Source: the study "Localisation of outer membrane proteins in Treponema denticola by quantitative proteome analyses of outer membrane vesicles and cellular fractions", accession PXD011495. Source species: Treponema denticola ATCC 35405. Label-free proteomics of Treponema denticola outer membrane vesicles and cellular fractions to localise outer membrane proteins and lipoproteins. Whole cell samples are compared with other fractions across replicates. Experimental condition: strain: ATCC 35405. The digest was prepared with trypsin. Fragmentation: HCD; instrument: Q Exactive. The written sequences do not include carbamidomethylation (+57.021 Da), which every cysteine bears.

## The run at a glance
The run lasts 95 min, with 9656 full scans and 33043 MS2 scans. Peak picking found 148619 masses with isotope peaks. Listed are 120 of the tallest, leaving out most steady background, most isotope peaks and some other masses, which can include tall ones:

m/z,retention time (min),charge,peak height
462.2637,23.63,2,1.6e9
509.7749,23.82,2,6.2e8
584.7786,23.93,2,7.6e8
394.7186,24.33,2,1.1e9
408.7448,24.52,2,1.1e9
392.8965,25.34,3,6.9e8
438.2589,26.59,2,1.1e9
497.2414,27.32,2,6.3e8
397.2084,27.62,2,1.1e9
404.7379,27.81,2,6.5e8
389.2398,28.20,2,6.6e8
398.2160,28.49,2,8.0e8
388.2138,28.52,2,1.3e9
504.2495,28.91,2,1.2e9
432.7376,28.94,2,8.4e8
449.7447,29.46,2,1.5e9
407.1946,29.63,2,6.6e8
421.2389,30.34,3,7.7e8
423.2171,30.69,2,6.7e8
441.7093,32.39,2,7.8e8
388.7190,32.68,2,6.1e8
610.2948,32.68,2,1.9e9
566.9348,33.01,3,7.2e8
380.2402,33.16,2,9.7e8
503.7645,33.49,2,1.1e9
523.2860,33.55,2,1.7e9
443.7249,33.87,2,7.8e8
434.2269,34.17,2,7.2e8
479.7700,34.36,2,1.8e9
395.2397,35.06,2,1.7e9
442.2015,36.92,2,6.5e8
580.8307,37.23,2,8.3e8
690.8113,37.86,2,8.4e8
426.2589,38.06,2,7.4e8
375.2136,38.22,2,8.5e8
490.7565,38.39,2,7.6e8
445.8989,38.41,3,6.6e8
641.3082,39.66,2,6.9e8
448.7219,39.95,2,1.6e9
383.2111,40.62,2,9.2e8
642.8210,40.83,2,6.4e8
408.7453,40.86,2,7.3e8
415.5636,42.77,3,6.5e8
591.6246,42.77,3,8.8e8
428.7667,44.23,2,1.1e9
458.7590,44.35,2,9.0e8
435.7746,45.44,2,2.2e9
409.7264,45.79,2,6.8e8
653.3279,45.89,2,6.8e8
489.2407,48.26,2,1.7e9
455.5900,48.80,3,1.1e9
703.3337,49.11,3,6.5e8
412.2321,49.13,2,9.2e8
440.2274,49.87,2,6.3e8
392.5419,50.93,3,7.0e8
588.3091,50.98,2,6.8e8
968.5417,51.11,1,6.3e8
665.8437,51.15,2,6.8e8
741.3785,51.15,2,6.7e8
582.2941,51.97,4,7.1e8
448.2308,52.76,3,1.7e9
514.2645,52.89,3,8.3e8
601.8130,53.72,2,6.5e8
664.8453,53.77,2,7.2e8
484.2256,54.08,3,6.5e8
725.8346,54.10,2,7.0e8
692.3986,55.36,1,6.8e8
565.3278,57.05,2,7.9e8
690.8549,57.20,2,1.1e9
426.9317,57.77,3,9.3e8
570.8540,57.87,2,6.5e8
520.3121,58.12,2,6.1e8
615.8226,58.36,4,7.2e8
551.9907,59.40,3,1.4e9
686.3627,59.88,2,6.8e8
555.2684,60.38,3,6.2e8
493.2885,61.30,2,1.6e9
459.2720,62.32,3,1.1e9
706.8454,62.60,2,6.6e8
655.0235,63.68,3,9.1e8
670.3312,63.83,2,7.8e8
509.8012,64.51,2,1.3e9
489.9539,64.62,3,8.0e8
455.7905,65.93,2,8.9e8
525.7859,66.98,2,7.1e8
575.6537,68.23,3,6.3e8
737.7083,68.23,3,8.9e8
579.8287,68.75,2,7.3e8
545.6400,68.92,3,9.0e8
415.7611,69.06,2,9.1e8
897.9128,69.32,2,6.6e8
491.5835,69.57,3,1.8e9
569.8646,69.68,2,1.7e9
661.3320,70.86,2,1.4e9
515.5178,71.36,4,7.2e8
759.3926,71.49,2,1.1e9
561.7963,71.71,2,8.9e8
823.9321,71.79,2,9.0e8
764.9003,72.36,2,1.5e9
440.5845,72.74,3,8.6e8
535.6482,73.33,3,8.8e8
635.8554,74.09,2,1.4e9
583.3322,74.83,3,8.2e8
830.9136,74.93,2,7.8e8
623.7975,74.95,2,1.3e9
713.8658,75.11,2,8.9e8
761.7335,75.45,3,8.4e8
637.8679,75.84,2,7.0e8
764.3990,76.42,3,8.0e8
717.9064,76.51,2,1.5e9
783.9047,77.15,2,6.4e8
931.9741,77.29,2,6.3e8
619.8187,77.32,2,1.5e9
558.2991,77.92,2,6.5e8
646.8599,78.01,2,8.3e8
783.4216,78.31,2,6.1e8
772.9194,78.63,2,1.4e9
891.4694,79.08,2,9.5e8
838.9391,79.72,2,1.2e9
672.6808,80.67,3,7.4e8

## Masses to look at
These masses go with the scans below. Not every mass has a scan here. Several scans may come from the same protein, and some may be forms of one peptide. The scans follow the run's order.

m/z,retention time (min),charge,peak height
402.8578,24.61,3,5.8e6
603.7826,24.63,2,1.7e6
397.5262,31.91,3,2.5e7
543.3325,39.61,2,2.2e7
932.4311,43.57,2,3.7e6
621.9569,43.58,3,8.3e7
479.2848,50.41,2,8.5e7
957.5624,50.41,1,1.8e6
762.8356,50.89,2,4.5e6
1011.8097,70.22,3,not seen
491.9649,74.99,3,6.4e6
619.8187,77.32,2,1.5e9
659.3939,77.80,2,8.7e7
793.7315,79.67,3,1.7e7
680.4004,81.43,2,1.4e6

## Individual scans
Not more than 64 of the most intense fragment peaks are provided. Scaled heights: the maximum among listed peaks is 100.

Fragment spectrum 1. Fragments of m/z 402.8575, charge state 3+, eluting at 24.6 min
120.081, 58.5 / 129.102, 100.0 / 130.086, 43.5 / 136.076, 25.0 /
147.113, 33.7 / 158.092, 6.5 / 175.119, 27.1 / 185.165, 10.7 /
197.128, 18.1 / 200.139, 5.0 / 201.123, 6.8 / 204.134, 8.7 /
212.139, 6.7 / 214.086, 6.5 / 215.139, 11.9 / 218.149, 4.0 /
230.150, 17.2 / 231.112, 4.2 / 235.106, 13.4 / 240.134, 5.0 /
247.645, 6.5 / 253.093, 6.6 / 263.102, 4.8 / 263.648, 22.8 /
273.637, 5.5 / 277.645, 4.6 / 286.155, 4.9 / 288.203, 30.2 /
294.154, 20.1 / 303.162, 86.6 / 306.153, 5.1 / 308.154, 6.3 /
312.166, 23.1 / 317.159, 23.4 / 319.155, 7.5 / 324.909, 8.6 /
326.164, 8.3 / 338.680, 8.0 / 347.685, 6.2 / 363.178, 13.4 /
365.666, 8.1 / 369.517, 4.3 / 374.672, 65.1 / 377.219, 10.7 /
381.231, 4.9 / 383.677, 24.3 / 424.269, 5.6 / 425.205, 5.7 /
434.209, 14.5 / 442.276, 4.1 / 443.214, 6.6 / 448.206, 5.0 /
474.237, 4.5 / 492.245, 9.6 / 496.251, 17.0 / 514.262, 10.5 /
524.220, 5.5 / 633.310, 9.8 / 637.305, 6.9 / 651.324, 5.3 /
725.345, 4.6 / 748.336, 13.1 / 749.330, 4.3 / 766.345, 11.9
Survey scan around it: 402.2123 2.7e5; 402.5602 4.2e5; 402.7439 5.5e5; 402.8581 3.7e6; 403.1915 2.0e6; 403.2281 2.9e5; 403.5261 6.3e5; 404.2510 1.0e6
Peaks accounted for: 120.081 is imm(F); 129.102 is y1-18; 130.086 is y1-17; 147.113 is y1; 215.139 is a2; 230.150 is y2-64; 317.159 is b5-18^2; 326.164 is b5^2; 374.672 is b6-18^2; 377.219 is y3-64; 383.677 is b6^2; 448.206 is b7-18^2; 492.245 is y4-64; 496.251 is b4-18; 514.262 is b4; 524.220 is internal RDHD; 633.310 is b5-18; 651.324 is b5; 748.336 is b6-18; 766.345 is b6
Peptide: ELRDHDFM[Oxidation]K (prob. 99%)
Source protein: Large ribosomal subunit protein uL14 (rplN, Q73PM2)

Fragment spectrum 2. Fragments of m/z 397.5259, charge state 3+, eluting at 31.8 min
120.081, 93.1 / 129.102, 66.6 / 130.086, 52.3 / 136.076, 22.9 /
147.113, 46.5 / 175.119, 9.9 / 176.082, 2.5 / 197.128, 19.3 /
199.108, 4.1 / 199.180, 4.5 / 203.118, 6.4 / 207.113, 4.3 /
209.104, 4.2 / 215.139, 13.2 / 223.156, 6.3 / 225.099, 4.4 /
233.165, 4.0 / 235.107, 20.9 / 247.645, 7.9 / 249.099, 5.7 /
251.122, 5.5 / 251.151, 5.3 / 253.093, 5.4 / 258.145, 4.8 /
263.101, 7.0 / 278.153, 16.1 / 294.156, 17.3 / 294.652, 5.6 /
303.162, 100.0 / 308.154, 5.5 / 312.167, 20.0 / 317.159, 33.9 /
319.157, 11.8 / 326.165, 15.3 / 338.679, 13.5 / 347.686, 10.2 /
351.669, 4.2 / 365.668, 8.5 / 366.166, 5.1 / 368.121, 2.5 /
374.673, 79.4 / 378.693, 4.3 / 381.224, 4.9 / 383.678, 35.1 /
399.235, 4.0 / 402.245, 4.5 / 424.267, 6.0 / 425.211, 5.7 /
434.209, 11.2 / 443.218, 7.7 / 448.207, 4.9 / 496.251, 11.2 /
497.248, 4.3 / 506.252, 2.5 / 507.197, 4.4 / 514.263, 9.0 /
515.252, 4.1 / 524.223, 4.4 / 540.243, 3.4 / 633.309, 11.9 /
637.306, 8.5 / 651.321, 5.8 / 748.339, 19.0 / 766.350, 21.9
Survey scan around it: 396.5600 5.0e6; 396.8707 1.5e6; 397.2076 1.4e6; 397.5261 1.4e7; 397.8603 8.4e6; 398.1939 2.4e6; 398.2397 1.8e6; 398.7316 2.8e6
Against scan 1, this peptide measures about 15.99 Da lighter. The peaks in common include scan 1's b4, b5, b5^2, b6, b6^2 and y1.
Peaks accounted for: 120.081 is imm(F); 129.102 is y1-18; 130.086 is y1-17; 147.113 is y1; 215.139 is a2; 225.099 is internal DH-28; 235.107 is internal DF-28; 253.093 is internal DH; 263.101 is internal DF; 278.153 is y2; 317.159 is b5-18^2; 326.165 is b5^2; 368.121 is internal DHD; 374.673 is b6-18^2; 381.224 is b3-18; 383.678 is b6^2; 399.235 is b3; 448.207 is b7-18^2; 496.251 is b4-18; 514.263 is b4; 524.223 is internal RDHD; 633.309 is b5-18; 651.321 is b5; 748.339 is b6-18; 766.350 is b6
Peptide: ELRDHDFMK (prob. 99%)
Source protein: Large ribosomal subunit protein uL14 (rplN, Q73PM2)

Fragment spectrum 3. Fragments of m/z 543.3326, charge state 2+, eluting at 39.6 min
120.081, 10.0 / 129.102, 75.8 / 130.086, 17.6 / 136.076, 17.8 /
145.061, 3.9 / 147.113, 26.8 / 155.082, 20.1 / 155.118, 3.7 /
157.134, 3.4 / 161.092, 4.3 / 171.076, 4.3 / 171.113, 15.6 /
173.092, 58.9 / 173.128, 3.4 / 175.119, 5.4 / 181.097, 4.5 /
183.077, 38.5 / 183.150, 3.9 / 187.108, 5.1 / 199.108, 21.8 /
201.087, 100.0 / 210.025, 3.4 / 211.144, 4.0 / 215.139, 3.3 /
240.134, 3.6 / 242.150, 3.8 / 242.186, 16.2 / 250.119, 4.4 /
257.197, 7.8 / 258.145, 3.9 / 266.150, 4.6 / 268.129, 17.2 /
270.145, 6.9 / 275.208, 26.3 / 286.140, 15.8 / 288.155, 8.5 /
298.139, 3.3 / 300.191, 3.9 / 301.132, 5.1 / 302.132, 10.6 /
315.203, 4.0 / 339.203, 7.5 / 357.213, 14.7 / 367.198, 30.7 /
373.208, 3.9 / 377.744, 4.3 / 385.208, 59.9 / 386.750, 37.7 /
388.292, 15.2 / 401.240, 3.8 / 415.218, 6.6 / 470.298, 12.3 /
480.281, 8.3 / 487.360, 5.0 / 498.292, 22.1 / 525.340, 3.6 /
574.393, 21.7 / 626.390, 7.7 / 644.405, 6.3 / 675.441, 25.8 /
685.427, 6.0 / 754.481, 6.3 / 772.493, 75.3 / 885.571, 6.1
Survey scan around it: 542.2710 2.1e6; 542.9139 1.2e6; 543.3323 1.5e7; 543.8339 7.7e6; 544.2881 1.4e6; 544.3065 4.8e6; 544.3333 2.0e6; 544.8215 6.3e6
Peaks accounted for: 129.102 is y1-18; 130.086 is y1-17; 147.113 is y1; 171.113 is internal PT-28; 173.092 is a2; 181.097 is internal PT-18; 183.077 is b2-18; 183.150 is internal LP-28; 187.108 is internal SV; 199.108 is internal PT; 201.087 is b2; 211.144 is internal LP; 242.186 is internal IK; 257.197 is y2-18; 268.129 is internal PTS-18; 270.145 is internal TSV-18; 275.208 is y2; 286.140 is internal PTS; 288.155 is internal TSV; 300.191 is internal SVI; 377.744 is y7-18^2; 385.208 is internal PTSV; 386.750 is y7^2; 388.292 is y3; 401.240 is internal TSVI; 470.298 is y9-17^2; 487.360 is y4; 498.292 is internal PTSVI; 574.393 is y5; 626.390 is internal PTSVIK; 675.441 is y6; 754.481 is y7-18; 772.493 is y7; 885.571 is y8
Peptide: EALPTSVIKK (prob. 99%)
Source protein: Large ribosomal subunit protein uL14 (rplN, Q73PM2)

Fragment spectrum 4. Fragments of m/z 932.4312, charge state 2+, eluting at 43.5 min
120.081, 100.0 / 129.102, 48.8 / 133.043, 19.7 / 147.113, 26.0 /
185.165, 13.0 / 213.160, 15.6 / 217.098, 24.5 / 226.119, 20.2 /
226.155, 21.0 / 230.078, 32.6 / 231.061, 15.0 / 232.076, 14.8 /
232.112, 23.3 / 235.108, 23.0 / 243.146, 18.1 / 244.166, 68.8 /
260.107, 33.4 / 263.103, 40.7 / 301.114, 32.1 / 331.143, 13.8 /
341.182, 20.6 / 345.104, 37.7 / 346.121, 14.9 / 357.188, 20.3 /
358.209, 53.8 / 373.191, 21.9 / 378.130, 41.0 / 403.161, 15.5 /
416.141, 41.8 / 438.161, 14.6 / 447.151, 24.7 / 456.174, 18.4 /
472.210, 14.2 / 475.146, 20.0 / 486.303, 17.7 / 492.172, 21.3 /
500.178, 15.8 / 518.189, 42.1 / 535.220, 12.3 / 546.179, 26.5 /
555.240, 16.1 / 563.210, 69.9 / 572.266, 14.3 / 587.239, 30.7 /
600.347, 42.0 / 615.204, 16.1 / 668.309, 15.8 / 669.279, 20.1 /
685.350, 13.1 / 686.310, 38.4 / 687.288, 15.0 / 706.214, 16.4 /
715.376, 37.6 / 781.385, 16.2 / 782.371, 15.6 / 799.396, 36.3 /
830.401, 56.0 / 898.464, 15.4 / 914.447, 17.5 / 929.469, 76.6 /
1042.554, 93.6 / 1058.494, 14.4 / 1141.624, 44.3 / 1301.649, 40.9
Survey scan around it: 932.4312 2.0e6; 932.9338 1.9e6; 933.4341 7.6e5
Peaks accounted for: 120.081 is imm(F); 129.102 is y1-18; 133.043 is imm(C(cam)); 147.113 is y1; 185.165 is internal VI-28; 213.160 is internal VI; 226.155 is y2-18; 230.078 is internal DN; 231.061 is internal DD; 232.076 is internal AC; 232.112 is internal CV-28; 235.108 is a2; 243.146 is internal NK; 244.166 is y2; 260.107 is internal CV; 263.103 is b2; 301.114 is internal DNA; 331.143 is internal ACV; 341.182 is y3-17; 345.104 is internal DDN; 346.121 is internal NAC; 357.188 is internal NKN; 358.209 is y3; 373.191 is internal CVI; 378.130 is b3; 416.141 is internal DDNA; 475.146 is b4-17; 486.303 is y4; 492.172 is b4; 546.179 is b5-17; 563.210 is b5; 600.347 is y5; 706.214 is b6-17; 715.376 is y6; 830.401 is y7; 929.469 is y8; 1042.554 is y9; 1141.624 is y10; 1301.649 is y11
Peptide: FDDNACVIVDDNKNPK (prob. 99%)
Source protein: Large ribosomal subunit protein uL14 (rplN, Q73PM2)

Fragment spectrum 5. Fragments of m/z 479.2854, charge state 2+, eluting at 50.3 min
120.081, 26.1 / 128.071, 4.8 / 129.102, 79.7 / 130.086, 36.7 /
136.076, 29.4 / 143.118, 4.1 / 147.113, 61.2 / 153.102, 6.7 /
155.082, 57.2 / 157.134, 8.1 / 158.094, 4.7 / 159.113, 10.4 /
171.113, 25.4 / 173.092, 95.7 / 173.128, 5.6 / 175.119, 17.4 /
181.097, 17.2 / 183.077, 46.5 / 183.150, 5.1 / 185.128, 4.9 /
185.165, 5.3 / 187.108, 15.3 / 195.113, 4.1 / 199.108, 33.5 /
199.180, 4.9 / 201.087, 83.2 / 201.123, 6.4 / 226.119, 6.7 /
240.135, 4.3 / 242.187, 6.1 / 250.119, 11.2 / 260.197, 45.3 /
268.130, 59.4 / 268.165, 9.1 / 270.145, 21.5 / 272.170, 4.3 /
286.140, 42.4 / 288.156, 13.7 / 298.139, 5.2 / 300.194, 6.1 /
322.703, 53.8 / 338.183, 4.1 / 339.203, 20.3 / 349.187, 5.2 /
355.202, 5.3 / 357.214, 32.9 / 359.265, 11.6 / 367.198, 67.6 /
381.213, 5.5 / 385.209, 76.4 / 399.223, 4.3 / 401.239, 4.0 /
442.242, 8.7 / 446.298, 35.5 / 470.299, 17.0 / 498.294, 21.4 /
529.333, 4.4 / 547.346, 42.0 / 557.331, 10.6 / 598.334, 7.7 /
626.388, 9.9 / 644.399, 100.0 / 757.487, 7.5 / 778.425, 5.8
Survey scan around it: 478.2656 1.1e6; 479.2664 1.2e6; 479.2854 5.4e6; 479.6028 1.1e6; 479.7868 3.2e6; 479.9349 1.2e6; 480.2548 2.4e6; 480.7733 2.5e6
Relative to scan 3, the neutral mass is about 128.09 Da lighter. Shared peaks include scan 3's b2 and y1. Shifted by that mass: that scan's y3 to 260.197 (y2 here), y4 to 359.265 (y3 here), y5 to 446.298 (y4 here), y6 to 547.346 (y5 here), y7 to 644.399 (y6 here).
Peaks accounted for: 129.102 is y1-18; 130.086 is y1-17; 147.113 is y1; 157.134 is internal AL-28; 159.113 is internal SV-28; 171.113 is internal PT-28; 173.092 is a2; 181.097 is internal PT-18; 183.077 is b2-18; 185.128 is internal AL; 187.108 is internal SV; 199.108 is internal PT; 201.087 is b2; 242.187 is y2-18; 260.197 is y2; 268.130 is internal PTS-18; 270.145 is internal TSV-18; 286.140 is internal PTS; 288.156 is internal TSV; 300.194 is internal SVI; 322.703 is y6^2; 359.265 is y3; 385.209 is internal PTSV; 399.223 is internal LPTS; 401.239 is internal TSVI; 446.298 is y4; 498.294 is internal PTSVI; 529.333 is y5-18; 547.346 is y5; 626.388 is y6-18; 644.399 is y6; 757.487 is y7
Peptide: EALPTSVIK (prob. 99%)
Source protein: Large ribosomal subunit protein uL14 (rplN, Q73PM2)

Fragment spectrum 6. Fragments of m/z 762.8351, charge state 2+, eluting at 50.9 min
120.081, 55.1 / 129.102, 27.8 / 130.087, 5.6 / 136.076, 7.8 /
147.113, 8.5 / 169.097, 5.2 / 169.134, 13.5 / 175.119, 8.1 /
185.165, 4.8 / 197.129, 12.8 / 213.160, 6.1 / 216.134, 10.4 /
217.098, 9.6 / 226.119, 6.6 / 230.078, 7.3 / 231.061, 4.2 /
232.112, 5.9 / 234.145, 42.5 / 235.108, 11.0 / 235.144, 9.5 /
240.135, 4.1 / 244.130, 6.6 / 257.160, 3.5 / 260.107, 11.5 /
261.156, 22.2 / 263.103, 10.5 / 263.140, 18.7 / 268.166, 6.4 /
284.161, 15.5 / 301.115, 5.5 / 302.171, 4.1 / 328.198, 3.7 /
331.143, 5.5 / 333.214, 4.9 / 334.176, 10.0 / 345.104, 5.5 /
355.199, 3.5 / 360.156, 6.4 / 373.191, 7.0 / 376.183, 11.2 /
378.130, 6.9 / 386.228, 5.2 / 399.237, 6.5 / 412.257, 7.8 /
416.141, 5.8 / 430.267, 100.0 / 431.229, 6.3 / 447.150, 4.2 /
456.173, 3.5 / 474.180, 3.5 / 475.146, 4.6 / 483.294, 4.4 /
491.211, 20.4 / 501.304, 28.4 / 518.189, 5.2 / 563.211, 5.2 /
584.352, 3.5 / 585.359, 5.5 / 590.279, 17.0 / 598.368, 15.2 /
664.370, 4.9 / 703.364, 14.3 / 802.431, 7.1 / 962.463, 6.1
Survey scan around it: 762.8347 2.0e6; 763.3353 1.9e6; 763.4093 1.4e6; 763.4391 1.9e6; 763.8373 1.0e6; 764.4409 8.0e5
Compared with scan 4, this peptide measures about 339.19 Da lighter. The peaks in common include scan 4's b2, b3, b5 and y1. Moved by the same mass: scan 4's y5 to 261.156 (y2 here), y6 to 376.183 (y3 here), y7 to 491.211 (y4 here), y8 to 590.279 (y5 here), y9 to 703.364 (y6 here).
Peaks accounted for: 120.081 is imm(F); 129.102 is y1-18; 130.087 is y1-17; 147.113 is y1; 235.108 is a2; 244.130 is y2-17; 261.156 is y2; 263.103 is b2; 301.115 is internal DNA; 331.143 is internal ACV; 345.104 is internal DDN; 373.191 is internal CVI; 376.183 is y3; 378.130 is b3; 416.141 is internal DDNA; 474.180 is y4-17; 475.146 is b4-17; 491.211 is y4; 563.211 is b5; 590.279 is y5; 703.364 is y6; 802.431 is y7; 962.463 is y8
Peptide: FDDNACVIVDDNK (prob. 99%)
Source protein: Large ribosomal subunit protein uL14 (rplN, Q73PM2)

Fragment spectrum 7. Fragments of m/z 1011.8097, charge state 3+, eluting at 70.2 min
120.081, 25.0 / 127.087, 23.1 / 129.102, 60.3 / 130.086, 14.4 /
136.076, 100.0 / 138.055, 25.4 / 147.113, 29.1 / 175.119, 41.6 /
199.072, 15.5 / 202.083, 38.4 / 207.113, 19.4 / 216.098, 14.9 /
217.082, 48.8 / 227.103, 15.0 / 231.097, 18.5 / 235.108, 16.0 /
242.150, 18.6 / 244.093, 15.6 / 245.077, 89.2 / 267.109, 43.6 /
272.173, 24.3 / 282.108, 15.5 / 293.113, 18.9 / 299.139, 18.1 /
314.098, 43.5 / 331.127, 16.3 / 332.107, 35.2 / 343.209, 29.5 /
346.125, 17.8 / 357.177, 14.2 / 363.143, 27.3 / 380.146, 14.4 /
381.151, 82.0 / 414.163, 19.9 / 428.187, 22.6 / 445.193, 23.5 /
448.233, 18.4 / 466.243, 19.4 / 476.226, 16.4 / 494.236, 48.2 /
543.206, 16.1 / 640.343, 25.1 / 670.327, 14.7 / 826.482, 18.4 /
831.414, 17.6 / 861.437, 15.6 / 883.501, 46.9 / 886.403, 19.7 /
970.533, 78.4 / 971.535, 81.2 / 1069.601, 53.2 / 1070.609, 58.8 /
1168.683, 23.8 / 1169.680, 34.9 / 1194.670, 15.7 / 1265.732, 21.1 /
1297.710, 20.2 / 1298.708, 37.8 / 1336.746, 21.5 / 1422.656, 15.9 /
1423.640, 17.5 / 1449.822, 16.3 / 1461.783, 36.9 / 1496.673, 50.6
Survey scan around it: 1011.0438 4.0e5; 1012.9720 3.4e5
Peaks accounted for: none
Peptide: none found

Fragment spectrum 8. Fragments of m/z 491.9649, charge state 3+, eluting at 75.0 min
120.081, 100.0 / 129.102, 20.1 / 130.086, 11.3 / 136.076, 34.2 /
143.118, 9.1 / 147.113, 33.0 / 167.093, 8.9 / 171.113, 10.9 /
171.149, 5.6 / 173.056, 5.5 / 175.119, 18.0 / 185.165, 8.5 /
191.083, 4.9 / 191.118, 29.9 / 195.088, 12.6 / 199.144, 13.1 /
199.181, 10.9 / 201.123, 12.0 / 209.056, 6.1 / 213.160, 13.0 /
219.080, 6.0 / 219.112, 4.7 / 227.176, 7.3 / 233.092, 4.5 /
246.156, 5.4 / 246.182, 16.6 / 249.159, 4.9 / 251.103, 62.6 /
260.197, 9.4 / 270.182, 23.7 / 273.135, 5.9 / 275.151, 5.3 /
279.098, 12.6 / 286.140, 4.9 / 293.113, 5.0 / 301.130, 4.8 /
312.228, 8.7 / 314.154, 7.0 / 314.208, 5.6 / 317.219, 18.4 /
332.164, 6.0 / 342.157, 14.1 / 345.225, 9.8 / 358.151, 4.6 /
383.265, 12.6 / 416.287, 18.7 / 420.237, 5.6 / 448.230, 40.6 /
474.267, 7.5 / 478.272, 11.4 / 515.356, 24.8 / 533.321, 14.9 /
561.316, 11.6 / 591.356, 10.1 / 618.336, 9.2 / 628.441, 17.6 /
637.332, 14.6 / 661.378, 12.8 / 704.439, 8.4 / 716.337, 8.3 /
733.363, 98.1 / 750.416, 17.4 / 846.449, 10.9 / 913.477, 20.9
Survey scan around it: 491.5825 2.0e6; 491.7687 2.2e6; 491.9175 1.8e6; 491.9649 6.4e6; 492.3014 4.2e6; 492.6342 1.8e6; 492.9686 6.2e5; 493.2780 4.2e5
Peaks accounted for: 129.102 is y1-18; 130.086 is y1-17; 136.076 is imm(Y); 147.113 is y1; 246.182 is y2; 270.182 is internal VVA; 286.140 is internal IGD; 312.228 is internal IVV; 317.219 is y3; 383.265 is internal IVVA; 416.287 is y4; 420.237 is a4; 448.230 is b4; 515.356 is y5; 533.321 is a5; 561.316 is b5; 618.336 is b6; 628.441 is y6; 716.337 is b7-17; 733.363 is b7; 846.449 is b8
Peptide: RYAGIGDIIVVAVK (prob. 99%)
Source protein: Large ribosomal subunit protein uL14 (rplN, Q73PM2)

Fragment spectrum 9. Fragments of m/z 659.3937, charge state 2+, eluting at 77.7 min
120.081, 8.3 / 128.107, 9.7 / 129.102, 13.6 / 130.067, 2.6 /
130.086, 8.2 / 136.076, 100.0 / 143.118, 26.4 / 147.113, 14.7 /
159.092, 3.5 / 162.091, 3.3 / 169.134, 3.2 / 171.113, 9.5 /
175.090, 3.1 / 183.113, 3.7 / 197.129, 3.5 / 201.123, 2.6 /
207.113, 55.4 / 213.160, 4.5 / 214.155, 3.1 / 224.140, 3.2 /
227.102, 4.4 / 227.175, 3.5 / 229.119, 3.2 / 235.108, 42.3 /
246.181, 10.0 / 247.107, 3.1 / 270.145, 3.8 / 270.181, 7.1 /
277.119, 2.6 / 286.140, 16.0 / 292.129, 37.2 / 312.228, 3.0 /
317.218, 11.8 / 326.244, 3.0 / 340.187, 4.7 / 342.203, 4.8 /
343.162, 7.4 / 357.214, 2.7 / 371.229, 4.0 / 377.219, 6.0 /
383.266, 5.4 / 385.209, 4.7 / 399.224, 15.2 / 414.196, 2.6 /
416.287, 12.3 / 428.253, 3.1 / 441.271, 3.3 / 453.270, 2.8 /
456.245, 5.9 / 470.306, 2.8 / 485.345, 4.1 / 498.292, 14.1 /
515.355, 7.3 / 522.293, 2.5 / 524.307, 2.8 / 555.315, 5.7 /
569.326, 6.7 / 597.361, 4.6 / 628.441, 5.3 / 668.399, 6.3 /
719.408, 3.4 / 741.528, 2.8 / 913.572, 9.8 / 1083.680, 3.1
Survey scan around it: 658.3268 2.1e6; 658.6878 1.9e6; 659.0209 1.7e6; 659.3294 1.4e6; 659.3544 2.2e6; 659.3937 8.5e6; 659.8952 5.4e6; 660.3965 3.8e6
Compared with scan 8, the neutral mass is about 156.10 Da lighter. Recurring here: that scan's y1, y2, y3, y4, y5 and y6. Moved by the same mass: that scan's b4 to 292.129 (b3 here).
Peaks accounted for: 129.102 is y1-18; 130.086 is y1-17; 136.076 is imm(Y); 143.118 is internal GI-28; 147.113 is y1; 171.113 is internal GI; 201.123 is internal DI-28; 207.113 is a2; 213.160 is internal IV; 227.175 is internal II; 229.119 is internal DI; 235.108 is b2; 246.181 is y2; 270.181 is internal VVA; 286.140 is internal IGD; 292.129 is b3; 312.228 is internal IVV; 317.218 is y3; 326.244 is internal IIV; 342.203 is internal DII; 343.162 is internal GIGD; 383.266 is internal IVVA; 399.224 is internal IGDI; 416.287 is y4; 441.271 is internal DIIV; 515.355 is y5; 628.441 is y6; 741.528 is y7; 913.572 is y9; 1083.680 is y11
Peptide: YAGIGDIIVVAVK (prob. 99%)
Source protein: Large ribosomal subunit protein uL14 (rplN, Q73PM2)

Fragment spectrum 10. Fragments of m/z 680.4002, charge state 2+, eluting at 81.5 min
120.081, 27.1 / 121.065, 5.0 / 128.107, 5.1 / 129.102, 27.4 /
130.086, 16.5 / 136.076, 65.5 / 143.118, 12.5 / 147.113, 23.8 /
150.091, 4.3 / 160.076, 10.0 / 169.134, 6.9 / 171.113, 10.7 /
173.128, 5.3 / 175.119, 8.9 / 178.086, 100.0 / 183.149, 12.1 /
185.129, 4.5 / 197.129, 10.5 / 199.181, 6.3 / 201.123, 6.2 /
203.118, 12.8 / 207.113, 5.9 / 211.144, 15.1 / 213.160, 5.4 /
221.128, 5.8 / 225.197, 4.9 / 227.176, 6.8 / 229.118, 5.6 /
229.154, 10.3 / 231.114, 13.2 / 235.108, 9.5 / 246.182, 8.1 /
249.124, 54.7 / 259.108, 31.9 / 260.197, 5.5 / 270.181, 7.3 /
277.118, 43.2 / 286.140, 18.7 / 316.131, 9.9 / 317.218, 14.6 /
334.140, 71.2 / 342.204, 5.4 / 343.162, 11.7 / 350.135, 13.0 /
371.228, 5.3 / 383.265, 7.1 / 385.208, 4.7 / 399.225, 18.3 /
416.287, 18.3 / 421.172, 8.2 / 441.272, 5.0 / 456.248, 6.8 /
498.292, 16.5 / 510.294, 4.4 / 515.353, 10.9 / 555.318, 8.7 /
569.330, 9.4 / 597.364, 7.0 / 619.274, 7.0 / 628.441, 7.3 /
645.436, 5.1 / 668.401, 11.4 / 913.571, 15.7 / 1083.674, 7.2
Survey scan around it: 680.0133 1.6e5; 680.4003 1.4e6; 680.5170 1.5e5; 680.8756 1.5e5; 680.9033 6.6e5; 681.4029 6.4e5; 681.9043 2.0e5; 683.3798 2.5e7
Compared with scan 9, this peptide measures about 42.01 Da heavier. Shared peaks include scan 9's y1, y2, y3, y4, y5, y6, y9 and y11. Shifted by that mass: scan 9's b2 to 277.118, b3 to 334.140.
Peaks accounted for: 129.102 is y1-18; 130.086 is y1-17; 136.076 is imm(Y); 143.118 is internal GI-28; 147.113 is y1; 171.113 is internal GI; 178.086 is a1; 199.181 is internal II-28; 201.123 is internal DI-28; 213.160 is internal IV; 227.176 is internal II; 229.118 is internal DI; 229.154 is y2-17; 246.182 is y2; 249.124 is a2; 259.108 is b2-18; 270.181 is internal VVA; 277.118 is b2; 286.140 is internal IGD; 316.131 is b3-18; 317.218 is y3; 334.140 is b3; 342.204 is internal DII; 343.162 is internal GIGD; 383.265 is internal IVVA; 399.225 is internal IGDI; 416.287 is y4; 441.272 is internal DIIV; 515.353 is y5; 619.274 is b6; 628.441 is y6; 913.571 is y9; 1083.674 is y11
Peptide: [Acetyl]-YAGIGDIIVVAVK (prob. 85%)
Source protein: Large ribosomal subunit protein uL14 (rplN, Q73PM2)

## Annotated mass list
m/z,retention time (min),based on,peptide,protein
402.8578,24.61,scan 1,ELRDHDFM[Oxidation]K,rplN
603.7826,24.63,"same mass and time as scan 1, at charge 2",ELRDHDFM[Oxidation]K,rplN
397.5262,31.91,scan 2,ELRDHDFMK,rplN
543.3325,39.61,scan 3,EALPTSVIKK,rplN
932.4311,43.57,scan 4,FDDNACVIVDDNKNPK,rplN
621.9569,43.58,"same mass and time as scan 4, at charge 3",FDDNACVIVDDNKNPK,rplN
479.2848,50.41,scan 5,EALPTSVIK,rplN
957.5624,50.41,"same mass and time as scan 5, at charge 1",EALPTSVIK,rplN
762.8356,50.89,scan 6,FDDNACVIVDDNK,rplN
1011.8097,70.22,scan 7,unknown,-
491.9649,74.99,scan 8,RYAGIGDIIVVAVK,rplN
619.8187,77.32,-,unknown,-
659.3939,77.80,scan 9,YAGIGDIIVVAVK,rplN
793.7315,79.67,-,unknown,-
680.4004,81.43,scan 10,[Acetyl]-YAGIGDIIVVAVK,rplN

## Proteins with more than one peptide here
- Scans 1, 2, 3, 4, 5, 6, 8, 9 and 10: 7 peptides of Large ribosomal subunit protein uL14 (rplN, Q73PM2). These scans cover residues 31-54, 79-94 and 105-113 of its 122 residues.